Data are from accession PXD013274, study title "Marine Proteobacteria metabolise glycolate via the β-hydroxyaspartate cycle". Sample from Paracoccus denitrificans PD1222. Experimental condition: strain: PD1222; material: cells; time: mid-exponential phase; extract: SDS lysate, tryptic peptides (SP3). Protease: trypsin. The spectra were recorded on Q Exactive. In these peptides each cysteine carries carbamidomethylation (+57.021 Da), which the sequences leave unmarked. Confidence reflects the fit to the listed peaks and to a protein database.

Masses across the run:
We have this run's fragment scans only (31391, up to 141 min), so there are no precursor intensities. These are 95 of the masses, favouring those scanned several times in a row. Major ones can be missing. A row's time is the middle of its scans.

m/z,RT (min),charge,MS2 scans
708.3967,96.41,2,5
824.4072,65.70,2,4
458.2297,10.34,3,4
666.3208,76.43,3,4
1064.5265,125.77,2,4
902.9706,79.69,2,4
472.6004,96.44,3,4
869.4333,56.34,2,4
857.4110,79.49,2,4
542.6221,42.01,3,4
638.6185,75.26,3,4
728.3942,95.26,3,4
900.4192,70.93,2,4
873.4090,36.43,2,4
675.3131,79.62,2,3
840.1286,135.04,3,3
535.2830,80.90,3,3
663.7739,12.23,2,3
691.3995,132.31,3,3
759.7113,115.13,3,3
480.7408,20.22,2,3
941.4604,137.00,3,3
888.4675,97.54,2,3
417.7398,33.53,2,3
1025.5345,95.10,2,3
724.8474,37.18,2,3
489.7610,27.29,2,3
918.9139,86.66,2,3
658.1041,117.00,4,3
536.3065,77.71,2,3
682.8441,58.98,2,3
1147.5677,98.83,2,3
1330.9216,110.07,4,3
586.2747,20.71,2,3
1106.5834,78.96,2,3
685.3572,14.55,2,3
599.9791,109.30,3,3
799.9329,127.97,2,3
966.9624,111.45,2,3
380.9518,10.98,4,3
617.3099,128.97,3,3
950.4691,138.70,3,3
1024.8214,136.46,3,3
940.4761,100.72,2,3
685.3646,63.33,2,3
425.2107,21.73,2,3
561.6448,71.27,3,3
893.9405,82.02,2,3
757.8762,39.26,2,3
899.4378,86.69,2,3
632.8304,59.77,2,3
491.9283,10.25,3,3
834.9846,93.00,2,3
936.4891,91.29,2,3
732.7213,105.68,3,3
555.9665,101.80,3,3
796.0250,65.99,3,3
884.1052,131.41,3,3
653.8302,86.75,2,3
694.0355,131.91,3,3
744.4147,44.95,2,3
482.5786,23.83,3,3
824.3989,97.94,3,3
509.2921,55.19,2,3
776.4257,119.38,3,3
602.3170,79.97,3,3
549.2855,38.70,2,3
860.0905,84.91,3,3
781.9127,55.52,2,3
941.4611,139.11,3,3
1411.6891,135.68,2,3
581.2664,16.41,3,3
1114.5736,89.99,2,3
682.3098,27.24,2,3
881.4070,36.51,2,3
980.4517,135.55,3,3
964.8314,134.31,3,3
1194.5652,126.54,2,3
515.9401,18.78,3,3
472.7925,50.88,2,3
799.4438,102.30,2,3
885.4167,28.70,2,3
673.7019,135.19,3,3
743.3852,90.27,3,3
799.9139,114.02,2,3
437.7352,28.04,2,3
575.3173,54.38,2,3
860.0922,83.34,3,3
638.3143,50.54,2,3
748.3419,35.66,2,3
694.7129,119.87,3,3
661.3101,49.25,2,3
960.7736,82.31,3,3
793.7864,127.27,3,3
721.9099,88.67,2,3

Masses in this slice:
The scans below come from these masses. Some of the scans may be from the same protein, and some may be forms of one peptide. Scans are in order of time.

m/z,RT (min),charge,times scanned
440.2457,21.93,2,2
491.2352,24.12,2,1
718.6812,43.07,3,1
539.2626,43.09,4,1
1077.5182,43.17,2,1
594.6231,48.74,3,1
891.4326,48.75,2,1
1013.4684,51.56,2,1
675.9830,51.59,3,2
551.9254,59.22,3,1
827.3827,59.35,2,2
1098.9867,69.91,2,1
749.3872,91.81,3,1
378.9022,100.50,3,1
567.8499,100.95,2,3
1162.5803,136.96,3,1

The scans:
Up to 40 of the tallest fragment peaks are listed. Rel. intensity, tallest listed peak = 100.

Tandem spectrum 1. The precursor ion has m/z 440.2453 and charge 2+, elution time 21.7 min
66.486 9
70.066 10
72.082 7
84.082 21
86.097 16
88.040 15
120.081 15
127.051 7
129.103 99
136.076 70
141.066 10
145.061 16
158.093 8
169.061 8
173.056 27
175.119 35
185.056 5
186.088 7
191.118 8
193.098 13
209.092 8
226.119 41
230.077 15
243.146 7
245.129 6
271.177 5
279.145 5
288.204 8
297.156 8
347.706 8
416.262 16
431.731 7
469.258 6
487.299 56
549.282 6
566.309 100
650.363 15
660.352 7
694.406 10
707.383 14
Proposed peptide: ANKPFFR - 0.98
From: Small ribosomal subunit protein bS18 (rpsR, A1B0F7)
Marked peaks:
y1: 175.119
y3: 469.258
y4: 566.309
y5: 694.406
y5++: 347.706
b2: 186.088
y4-NH3: 549.282
b2-NH3: 169.061
b3-NH3: 297.156
a2: 158.093
parent-NH3++: 431.731
imm(P): 70.066
imm(K-NH3): 84.082
imm(F): 120.081
Likely co-fragmented peptide: DGGYAQIR/2 at m/z 440.22, with b2 173.056, b3 230.077, y2 288.204, y3 416.262, y4 487.299, y5 650.363, y6 707.383

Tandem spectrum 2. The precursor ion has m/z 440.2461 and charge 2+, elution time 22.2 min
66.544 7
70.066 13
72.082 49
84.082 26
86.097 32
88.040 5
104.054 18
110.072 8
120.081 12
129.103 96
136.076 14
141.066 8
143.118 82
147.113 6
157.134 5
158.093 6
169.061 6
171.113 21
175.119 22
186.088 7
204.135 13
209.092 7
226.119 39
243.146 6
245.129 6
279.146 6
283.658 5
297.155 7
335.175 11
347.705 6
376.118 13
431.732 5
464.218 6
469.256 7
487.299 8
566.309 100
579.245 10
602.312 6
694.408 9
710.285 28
Same precursor as scan 1. The peaks in common include scan 1's b2, y1, y3, y4, y5 and y5++.
Proposed peptide: ANKPFFR - 0.95
From: Small ribosomal subunit protein bS18 (rpsR, A1B0F7)
Marked peaks:
y1: 175.119
y3: 469.256
y4: 566.309
y4++: 283.658
y5: 694.408
y5++: 347.705
b2: 186.088
b2-NH3: 169.061
b3-NH3: 297.155
a2: 158.093
parent-NH3++: 431.732
imm(P): 70.066
imm(K-NH3): 84.082
imm(F): 120.081
Likely co-fragmented peptide: AVMDEMGK/2 at m/z 440.70, with y1 147.113, b2 171.113, y2 204.135, y3 335.175, y4 464.218, y5 579.245, y6 710.285

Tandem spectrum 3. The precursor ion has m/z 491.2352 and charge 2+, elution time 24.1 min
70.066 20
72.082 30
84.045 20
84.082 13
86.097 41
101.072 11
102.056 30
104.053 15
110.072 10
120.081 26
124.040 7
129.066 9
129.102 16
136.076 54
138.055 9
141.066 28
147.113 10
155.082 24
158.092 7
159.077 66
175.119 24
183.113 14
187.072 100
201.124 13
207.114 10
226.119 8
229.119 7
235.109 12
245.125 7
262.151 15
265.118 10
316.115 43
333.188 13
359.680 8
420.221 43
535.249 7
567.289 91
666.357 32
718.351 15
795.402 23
Proposed peptide: GEEVFSASR - 0.99
From: CreA family protein (Pden_0817, A1B085)
Marked peaks:
y1: 175.119
y2: 262.151
y3: 333.188
y4: 420.221
y5: 567.289
y6: 666.357
y7: 795.402
b2: 187.072
b3: 316.115
y1-NH3: 158.092
y2-NH3: 245.125
a2: 159.077
internal EV-CO: 201.124
internal FS-CO: 207.114
internal EV: 229.119
internal FS: 235.109
imm(V): 72.082
imm(E-H2O): 84.045
imm(E): 102.056
imm(F): 120.081

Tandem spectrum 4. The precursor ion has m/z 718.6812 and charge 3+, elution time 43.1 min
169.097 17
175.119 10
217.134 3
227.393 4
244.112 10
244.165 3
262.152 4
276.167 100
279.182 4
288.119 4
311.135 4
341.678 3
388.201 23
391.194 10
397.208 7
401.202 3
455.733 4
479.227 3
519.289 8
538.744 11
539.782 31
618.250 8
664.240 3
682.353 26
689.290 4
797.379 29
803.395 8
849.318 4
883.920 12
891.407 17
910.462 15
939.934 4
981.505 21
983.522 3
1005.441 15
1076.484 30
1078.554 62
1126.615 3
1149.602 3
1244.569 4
Proposed peptide: KVCPFSGDNAPAIDYKDTR - 0.99
From: Small ribosomal subunit protein bS18 (rpsR, A1B0F7)
Marked peaks:
y1: 175.119
y2: 276.167
y3: 391.194
y4: 519.289
y5: 682.353
y5++: 341.678
y6: 797.379
y7: 910.462
y7++: 455.733
y8: 981.505
y9: 1078.554
y9++: 539.782
y10: 1149.602
y16++: 883.920
b3: 388.201
b8: 891.407
b9: 1005.441
b10: 1076.484
b10++: 538.744
b12: 1244.569
b17++: 939.934
internal AP: 169.097
internal PAID: 397.208
internal PFSGDN: 618.250

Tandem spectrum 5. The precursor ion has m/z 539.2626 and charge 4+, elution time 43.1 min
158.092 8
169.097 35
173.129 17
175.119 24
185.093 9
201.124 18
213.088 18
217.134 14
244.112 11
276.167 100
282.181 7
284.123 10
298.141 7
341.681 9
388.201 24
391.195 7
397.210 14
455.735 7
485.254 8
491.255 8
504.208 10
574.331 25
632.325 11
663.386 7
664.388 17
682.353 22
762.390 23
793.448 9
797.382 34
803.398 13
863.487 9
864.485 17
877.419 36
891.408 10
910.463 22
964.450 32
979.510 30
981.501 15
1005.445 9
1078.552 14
Same neutral mass as scan 4, in a different charge state and at about the same time. Shared peaks include scan 4's y3, y5, y5++, y6, y7, y7++, y8 and y9.
Proposed peptide: KVCPFSGDNAPAIDYKDTR - 0.99
From: Small ribosomal subunit protein bS18 (rpsR, A1B0F7)
Marked peaks:
y1: 175.119
y2: 276.167
y3: 391.195
y5: 682.353
y5++: 341.681
y6: 797.382
y7: 910.463
y7++: 455.735
y8: 981.501
y8++: 491.255
y9: 1078.552
b3: 388.201
b4: 485.254
b5: 632.325
b8: 891.408
b9: 1005.445
y1-NH3: 158.092
internal AP: 169.097
internal PAI: 282.181
internal PAID: 397.210
internal PFSGD: 504.208

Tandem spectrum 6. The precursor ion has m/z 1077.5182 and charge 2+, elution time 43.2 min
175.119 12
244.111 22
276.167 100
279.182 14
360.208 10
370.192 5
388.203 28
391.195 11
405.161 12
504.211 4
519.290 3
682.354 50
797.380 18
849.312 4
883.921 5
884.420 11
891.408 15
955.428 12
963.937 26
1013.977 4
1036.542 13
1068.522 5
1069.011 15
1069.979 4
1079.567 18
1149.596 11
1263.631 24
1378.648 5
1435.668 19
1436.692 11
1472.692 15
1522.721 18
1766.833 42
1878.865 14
Same neutral mass as scan 4, in a different charge state and at about the same time. The peaks in common include scan 4's y1, y2, y3, y4, y5, y6, y10 and y16++.
Proposed peptide: KVCPFSGDNAPAIDYKDTR - 0.99
From: Small ribosomal subunit protein bS18 (rpsR, A1B0F7)
Marked peaks:
y1: 175.119
y2: 276.167
y3: 391.195
y4: 519.290
y5: 682.354
y6: 797.380
y10: 1149.596
y11: 1263.631
y12: 1378.648
y13: 1435.668
y14: 1522.721
y16: 1766.833
y16++: 883.921
y17++: 963.937
b3: 388.203
b8: 891.408
b14: 1472.692
b17: 1878.865
y17-NH3++: 955.428
b3-H2O: 370.192
a3: 360.208
parent-H2O++: 1068.522
parent-NH3++: 1069.011
internal CPF: 405.161
internal PFSGD: 504.211

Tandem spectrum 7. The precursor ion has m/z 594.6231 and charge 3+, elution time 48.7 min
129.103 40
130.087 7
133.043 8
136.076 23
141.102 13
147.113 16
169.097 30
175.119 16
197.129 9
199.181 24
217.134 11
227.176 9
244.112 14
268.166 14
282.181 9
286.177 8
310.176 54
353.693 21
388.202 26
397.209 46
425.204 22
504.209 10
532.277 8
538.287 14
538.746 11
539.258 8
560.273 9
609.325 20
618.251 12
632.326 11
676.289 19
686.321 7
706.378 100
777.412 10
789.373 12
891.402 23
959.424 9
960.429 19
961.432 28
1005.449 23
Against scan 5, this peptide measures about 372.17 Da lighter. Recurring here: scan 5's b3, b5, b8 and b9. Shifted by that mass: scan 5's y5 to 310.176 (y2 here), y6 to 425.204 (y3 here), y7 to 538.287 (y4 here), y8 to 609.325 (y5 here), y9 to 706.378 (y6 here).
Proposed peptide: KVCPFSGDNAPAIDYK - 0.99
From: Small ribosomal subunit protein bS18 (rpsR, A1B0F7)
Marked peaks:
y1: 147.113
y2: 310.176
y3: 425.204
y4: 538.287
y5: 609.325
y6: 706.378
y6++: 353.693
y7: 777.412
b3: 388.202
b5: 632.326
b8: 891.402
b9: 1005.449
b10++: 538.746
y1-H2O: 129.103
y1-NH3: 130.087
internal AP-CO: 141.102
internal AP: 169.097
internal PAI: 282.181
internal PAID: 397.209
internal PFSGD: 504.209
internal PAIDY: 560.273
internal PFSGDN: 618.251
imm(C(cam)): 133.043
imm(Y): 136.076

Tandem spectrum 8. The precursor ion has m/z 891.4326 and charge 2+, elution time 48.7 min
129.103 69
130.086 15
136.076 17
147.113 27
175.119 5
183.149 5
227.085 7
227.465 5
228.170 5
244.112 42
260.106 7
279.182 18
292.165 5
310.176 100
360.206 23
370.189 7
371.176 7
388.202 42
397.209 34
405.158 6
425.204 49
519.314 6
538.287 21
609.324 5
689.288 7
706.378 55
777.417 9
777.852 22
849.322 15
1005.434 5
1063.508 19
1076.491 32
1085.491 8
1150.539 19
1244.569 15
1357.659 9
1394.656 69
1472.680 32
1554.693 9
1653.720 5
Same neutral mass as scan 7, in a different charge state and at about the same time. Shared peaks include that scan's b3, y1, y2, y3, y4, y5, y6 and y7.
Proposed peptide: KVCPFSGDNAPAIDYK - 0.99
From: Small ribosomal subunit protein bS18 (rpsR, A1B0F7)
Marked peaks:
y1: 147.113
y2: 310.176
y3: 425.204
y4: 538.287
y5: 609.324
y6: 706.378
y7: 777.417
y10: 1063.508
y11: 1150.539
y13: 1394.656
y14: 1554.693
y14++: 777.852
b2: 228.170
b3: 388.202
b10: 1076.491
b12: 1244.569
b13: 1357.659
b14: 1472.680
y1-H2O: 129.103
y1-NH3: 130.086
y2-H2O: 292.165
b3-H2O: 370.189
b3-NH3: 371.176
a3: 360.206
internal VC: 260.106
internal PAID: 397.209
internal CPF: 405.158
imm(Y): 136.076

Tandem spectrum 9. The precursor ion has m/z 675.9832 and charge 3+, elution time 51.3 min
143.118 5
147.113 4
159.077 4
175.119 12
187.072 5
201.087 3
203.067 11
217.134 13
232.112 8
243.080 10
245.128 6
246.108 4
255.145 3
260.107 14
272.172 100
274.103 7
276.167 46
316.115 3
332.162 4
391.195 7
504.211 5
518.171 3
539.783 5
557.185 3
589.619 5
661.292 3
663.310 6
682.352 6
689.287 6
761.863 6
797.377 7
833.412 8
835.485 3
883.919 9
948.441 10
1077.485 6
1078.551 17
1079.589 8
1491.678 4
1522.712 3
Against scan 5, the neutral mass is about 128.09 Da lighter. Recurring here: that scan's y1, y2, y3, y5, y6 and y9. Shifted by that mass: that scan's b3 to 260.107 (b2 here).
Proposed peptide: VCPFSGDNAPAIDYKDTR - 0.90
From: Small ribosomal subunit protein bS18 (rpsR, A1B0F7)
Marked peaks:
y1: 175.119
y2: 276.167
y3: 391.195
y5: 682.352
y6: 797.377
y9: 1078.551
y9++: 539.783
y14: 1522.712
y14++: 761.863
y16++: 883.919
y16+++: 589.619
b2: 260.107
a2: 232.112
internal PFS: 332.162
internal PFSGD: 504.211

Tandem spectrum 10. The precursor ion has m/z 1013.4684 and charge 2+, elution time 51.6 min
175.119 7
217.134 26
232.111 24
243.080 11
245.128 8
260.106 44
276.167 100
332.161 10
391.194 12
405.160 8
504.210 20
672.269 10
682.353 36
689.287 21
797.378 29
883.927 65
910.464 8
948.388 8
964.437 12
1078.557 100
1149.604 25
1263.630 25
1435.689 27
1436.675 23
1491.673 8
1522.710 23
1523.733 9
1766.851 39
The same neutral mass as scan 9, at another charge and at about the same time. The peaks in common include scan 9's y1, y2, y3, y5, y6, y9, y14 and y16++.
Proposed peptide: VCPFSGDNAPAIDYKDTR - 0.99
From: Small ribosomal subunit protein bS18 (rpsR, A1B0F7)
Marked peaks:
y1: 175.119
y2: 276.167
y3: 391.194
y5: 682.353
y6: 797.378
y7: 910.464
y9: 1078.557
y10: 1149.604
y11: 1263.630
y13: 1435.689
y14: 1522.710
y16: 1766.851
y16++: 883.927
b2: 260.106
b9: 948.388
a2: 232.111
internal PF-CO: 217.134
internal PF: 245.128
internal PFS: 332.161
internal CPF: 405.160
internal PFSGD: 504.210

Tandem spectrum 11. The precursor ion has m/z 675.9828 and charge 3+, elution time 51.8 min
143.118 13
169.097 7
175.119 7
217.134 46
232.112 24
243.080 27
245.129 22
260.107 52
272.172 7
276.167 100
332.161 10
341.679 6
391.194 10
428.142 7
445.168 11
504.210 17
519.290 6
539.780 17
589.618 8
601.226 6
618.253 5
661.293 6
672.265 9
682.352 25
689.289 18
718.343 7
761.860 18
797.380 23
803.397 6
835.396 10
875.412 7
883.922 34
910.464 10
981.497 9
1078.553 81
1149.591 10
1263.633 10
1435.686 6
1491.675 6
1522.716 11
Same precursor as scan 9. Shared peaks include that scan's y5, y6, y9, y9++, y14, y14++, y16++ and y16+++.
Proposed peptide: VCPFSGDNAPAIDYKDTR - 0.99
From: Small ribosomal subunit protein bS18 (rpsR, A1B0F7)
Marked peaks:
y1: 175.119
y2: 276.167
y3: 391.194
y4: 519.290
y5: 682.352
y5++: 341.679
y6: 797.380
y7: 910.464
y8: 981.497
y9: 1078.553
y9++: 539.780
y10: 1149.591
y11: 1263.633
y13: 1435.686
y13++: 718.343
y14: 1522.716
y14++: 761.860
y15++: 835.396
y16++: 883.922
y16+++: 589.618
b2: 260.107
y16-NH3++: 875.412
a2: 232.112
internal AP: 169.097
internal PF-CO: 217.134
internal PF: 245.129
internal PFS: 332.161
internal PFSGD: 504.210
internal PFSGDN: 618.253

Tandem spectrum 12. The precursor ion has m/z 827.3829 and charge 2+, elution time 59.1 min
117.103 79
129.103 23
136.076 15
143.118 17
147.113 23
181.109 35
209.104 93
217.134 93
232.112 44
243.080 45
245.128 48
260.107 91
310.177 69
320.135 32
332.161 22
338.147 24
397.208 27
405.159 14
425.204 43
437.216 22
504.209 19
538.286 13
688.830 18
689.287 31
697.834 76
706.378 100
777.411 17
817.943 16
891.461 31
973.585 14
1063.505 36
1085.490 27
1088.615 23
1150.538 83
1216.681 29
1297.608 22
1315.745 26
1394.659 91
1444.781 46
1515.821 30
Compared with scan 7, this peptide measures about 128.10 Da lighter. The peaks in common include scan 7's y1, y2, y3, y4, y6 and y7. Shifted by that mass: scan 7's b3 to 260.107 (b2 here).
Proposed peptide: VCPFSGDNAPAIDYK - 0.99
From: Small ribosomal subunit protein bS18 (rpsR, A1B0F7)
Marked peaks:
y1: 147.113
y2: 310.177
y3: 425.204
y4: 538.286
y6: 706.378
y7: 777.411
y8: 891.461
y10: 1063.505
y11: 1150.538
y12: 1297.608
y13: 1394.659
y13++: 697.834
b2: 260.107
y1-H2O: 129.103
y13-H2O++: 688.830
a2: 232.112
internal PF-CO: 217.134
internal PF: 245.128
internal PFS: 332.161
internal PAID: 397.208
internal CPF: 405.159
internal PFSGD: 504.209
imm(Y): 136.076

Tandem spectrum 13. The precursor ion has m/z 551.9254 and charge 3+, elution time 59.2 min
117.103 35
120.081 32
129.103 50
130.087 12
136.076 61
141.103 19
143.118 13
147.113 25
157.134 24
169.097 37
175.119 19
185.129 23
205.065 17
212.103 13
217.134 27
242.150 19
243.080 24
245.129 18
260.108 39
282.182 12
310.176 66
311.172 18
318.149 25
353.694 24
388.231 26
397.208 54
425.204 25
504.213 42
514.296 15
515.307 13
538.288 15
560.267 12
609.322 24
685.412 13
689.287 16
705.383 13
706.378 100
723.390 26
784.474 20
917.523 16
Same neutral mass as scan 12, in a different charge state and at about the same time. The peaks in common include that scan's b2, y1, y2, y3, y4 and y6.
Proposed peptide: VCPFSGDNAPAIDYK - 0.99
From: Small ribosomal subunit protein bS18 (rpsR, A1B0F7)
Marked peaks:
y1: 147.113
y2: 310.176
y3: 425.204
y4: 538.288
y5: 609.322
y6: 706.378
y6++: 353.694
b2: 260.108
y1-H2O: 129.103
y1-NH3: 130.087
internal PAI: 282.182
internal PAID: 397.208
internal PFSGD: 504.213
imm(F): 120.081
imm(Y): 136.076

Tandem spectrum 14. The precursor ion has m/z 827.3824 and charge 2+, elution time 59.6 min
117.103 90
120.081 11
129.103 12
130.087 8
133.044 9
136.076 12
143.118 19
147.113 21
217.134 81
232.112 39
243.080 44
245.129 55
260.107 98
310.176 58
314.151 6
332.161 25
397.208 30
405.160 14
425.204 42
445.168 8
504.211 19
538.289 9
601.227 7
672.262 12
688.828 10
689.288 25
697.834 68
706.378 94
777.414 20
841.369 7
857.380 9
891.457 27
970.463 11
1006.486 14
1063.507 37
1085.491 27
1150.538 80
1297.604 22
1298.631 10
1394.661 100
Same precursor as scan 12. The peaks in common include that scan's y6, y7, y8, y10, y11, y12, y13 and y13++.
Proposed peptide: VCPFSGDNAPAIDYK - 0.99
From: Small ribosomal subunit protein bS18 (rpsR, A1B0F7)
Marked peaks:
y1: 147.113
y2: 310.176
y3: 425.204
y4: 538.289
y6: 706.378
y7: 777.414
y8: 891.457
y9: 1006.486
y10: 1063.507
y11: 1150.538
y12: 1297.604
y13: 1394.661
y13++: 697.834
b2: 260.107
y1-H2O: 129.103
y1-NH3: 130.087
y13-H2O++: 688.828
a2: 232.112
internal PF-CO: 217.134
internal PF: 245.129
internal PFS-H2O: 314.151
internal PFS: 332.161
internal PAID: 397.208
internal CPF: 405.160
internal PFSGD: 504.211
imm(F): 120.081
imm(C(cam)): 133.044
imm(Y): 136.076

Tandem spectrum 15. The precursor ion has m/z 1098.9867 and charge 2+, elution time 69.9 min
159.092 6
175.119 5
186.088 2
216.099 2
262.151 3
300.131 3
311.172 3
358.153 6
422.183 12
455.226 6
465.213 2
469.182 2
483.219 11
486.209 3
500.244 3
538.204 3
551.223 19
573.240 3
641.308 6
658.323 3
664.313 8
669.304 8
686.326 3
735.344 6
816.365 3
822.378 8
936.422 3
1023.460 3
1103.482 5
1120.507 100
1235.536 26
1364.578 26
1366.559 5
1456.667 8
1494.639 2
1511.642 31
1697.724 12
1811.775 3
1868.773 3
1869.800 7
Proposed peptide: LSQGNWFEDPSNSAIECSR - 0.99
From: CreA family protein (Pden_0817, A1B085)
Marked peaks:
y1: 175.119
y2: 262.151
y3: 422.183
y4: 551.223
y5: 664.313
y6: 735.344
y7: 822.378
y8: 936.422
y9: 1023.460
y10: 1120.507
y11: 1235.536
y12: 1364.578
y13: 1511.642
y14: 1697.724
y15: 1811.775
y16: 1868.773
b5: 500.244
b6: 686.326
y10-NH3: 1103.482
b3-H2O: 311.172
b5-NH3: 483.219
b6-NH3: 669.304
b7-NH3: 816.365
internal QG: 186.088
internal SQ: 216.099
internal QGN: 300.131
internal GNW: 358.153
internal QGNW: 486.209
imm(W): 159.092

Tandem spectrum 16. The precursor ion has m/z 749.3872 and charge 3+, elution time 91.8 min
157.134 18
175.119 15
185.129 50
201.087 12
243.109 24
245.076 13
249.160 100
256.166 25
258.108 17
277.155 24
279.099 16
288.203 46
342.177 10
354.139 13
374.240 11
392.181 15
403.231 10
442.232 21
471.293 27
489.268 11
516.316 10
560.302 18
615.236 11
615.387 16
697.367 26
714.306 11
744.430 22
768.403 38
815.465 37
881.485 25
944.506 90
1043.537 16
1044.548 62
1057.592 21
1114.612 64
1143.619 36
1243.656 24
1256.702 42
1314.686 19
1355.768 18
Proposed peptide: IYDEQNQVLVYLAHADQVK - 0.99
From: CreA family protein (Pden_0817, A1B085)
Marked peaks:
y3: 374.240
y4: 489.268
y5: 560.302
y6: 697.367
y7: 768.403
y8: 881.485
y9: 1044.548
y10: 1143.619
y11: 1256.702
y12: 1355.768
b2: 277.155
b3: 392.181
a2: 249.160
internal NQV: 342.177
Likely co-fragmented peptide: LAAEGIEAEVIDLR/2 at m/z 749.91, with y1 175.119, b2 185.129, b3 256.166, y2 288.203, y3 403.231, b5 442.232, y4 516.316, y5 615.387, y6 744.430, y7 815.465, y8 944.506, y9 1057.592, y10 1114.612, y11 1243.656, y12 1314.686

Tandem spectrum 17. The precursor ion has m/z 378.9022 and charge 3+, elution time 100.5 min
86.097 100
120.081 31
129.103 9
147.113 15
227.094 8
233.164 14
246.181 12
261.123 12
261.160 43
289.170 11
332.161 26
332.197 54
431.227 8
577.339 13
Proposed peptide: FLALLPYAVK - 0.99
From: Small ribosomal subunit protein bS18 (rpsR, A1B0F7)
Marked peaks:
y1: 147.113
y2: 246.181
y5: 577.339
y5++: 289.170
b2: 261.160
b3: 332.197
y1-H2O: 129.103
a2: 233.164
internal PY: 261.123
internal PYA: 332.161
internal PYAV: 431.227
imm(L/I): 86.097
imm(F): 120.081

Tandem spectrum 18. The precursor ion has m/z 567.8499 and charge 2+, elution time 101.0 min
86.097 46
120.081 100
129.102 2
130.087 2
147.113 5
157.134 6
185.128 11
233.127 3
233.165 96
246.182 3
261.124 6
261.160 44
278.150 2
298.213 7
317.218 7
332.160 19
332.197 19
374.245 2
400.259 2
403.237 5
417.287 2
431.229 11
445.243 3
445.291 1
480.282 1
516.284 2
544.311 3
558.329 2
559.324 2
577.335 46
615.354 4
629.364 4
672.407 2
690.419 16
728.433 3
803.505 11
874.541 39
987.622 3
The same neutral mass as scan 17, at another charge and at about the same time. Shared peaks include scan 17's b2, b3, y1, y2 and y5.
Proposed peptide: FLALLPYAVK - 0.99
From: Small ribosomal subunit protein bS18 (rpsR, A1B0F7)
Marked peaks:
y1: 147.113
y2: 246.182
y3: 317.218
y4: 480.282
y5: 577.335
y6: 690.419
y7: 803.505
y8: 874.541
y9: 987.622
b2: 261.160
b3: 332.197
y1-H2O: 129.102
y1-NH3: 130.087
a2: 233.165
internal LA-CO: 157.134
internal LA: 185.128
internal PY-CO: 233.127
internal PY: 261.124
internal LAL: 298.213
internal PYA: 332.160
internal PYAV: 431.229
internal LPYA: 445.243
imm(L/I): 86.097
imm(F): 120.081

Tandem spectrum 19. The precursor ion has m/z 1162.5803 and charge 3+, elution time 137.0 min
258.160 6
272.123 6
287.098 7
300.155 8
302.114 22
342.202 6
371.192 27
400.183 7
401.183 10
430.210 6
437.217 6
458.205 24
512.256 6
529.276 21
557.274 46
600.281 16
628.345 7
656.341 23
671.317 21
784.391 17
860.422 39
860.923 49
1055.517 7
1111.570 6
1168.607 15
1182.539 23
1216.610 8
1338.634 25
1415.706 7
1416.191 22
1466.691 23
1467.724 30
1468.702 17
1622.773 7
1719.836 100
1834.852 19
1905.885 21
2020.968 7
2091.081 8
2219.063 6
Proposed peptide: VGVDWVGNDIIVEAIADPGVQGVTCHLAYFDR - 0.99
From: CreA family protein (Pden_0817, A1B085)
Marked peaks:
y3: 437.217
y4: 600.281
y5: 671.317
y6: 784.391
y9: 1182.539
y11: 1338.634
y12: 1466.691
y14: 1622.773
y15: 1719.836
y15++: 860.422
y16: 1834.852
y17: 1905.885
y20: 2219.063
y26++: 1415.706
b4: 371.192
b5: 557.274
b6: 656.341
b10: 1055.517
b11: 1168.607
a5: 529.276
a6: 628.345
internal GVD: 272.123
internal GND: 287.098
internal VEA: 300.155
internal DW: 302.114
internal DII: 342.202
internal GNDI: 400.183
internal VDW: 401.183
internal GVDW: 458.205
y15++ iso1: 860.923

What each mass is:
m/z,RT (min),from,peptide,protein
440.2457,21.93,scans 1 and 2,ANKPFFR,rpsR
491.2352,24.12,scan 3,GEEVFSASR,CreA family protein (A1B085)
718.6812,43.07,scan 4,KVCPFSGDNAPAIDYKDTR,rpsR
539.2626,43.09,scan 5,KVCPFSGDNAPAIDYKDTR,rpsR
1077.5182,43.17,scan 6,KVCPFSGDNAPAIDYKDTR,rpsR
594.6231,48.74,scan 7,KVCPFSGDNAPAIDYK,rpsR
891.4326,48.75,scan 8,KVCPFSGDNAPAIDYK,rpsR
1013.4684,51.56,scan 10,VCPFSGDNAPAIDYKDTR,rpsR
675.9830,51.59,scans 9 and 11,VCPFSGDNAPAIDYKDTR,rpsR
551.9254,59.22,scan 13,VCPFSGDNAPAIDYK,rpsR
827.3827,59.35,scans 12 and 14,VCPFSGDNAPAIDYK,rpsR
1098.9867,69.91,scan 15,LSQGNWFEDPSNSAIECSR,CreA family protein (A1B085)
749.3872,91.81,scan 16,IYDEQNQVLVYLAHADQVK,CreA family protein (A1B085)
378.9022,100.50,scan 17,FLALLPYAVK,rpsR
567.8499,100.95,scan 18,FLALLPYAVK,rpsR
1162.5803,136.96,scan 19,VGVDWVGNDIIVEAIADPGVQGVTCHLAYFDR,CreA family protein (A1B085)

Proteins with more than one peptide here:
- Scans 1, 2, 4, 5, 6, 7, 8, 9, 10, 11, 12, 13, 14, 17 and 18: 6 peptides of Small ribosomal subunit protein bS18 (rpsR, A1B0F7). These scans cover residues 2-8, 11-29 and 66-75 of its 75 residues.
- Scans 3, 15, 16 and 19: 4 peptides of CreA family protein (Pden_0817, A1B085). These scans cover residues 23-54, 60-78, 93-101 and 113-131 of its 153 residues.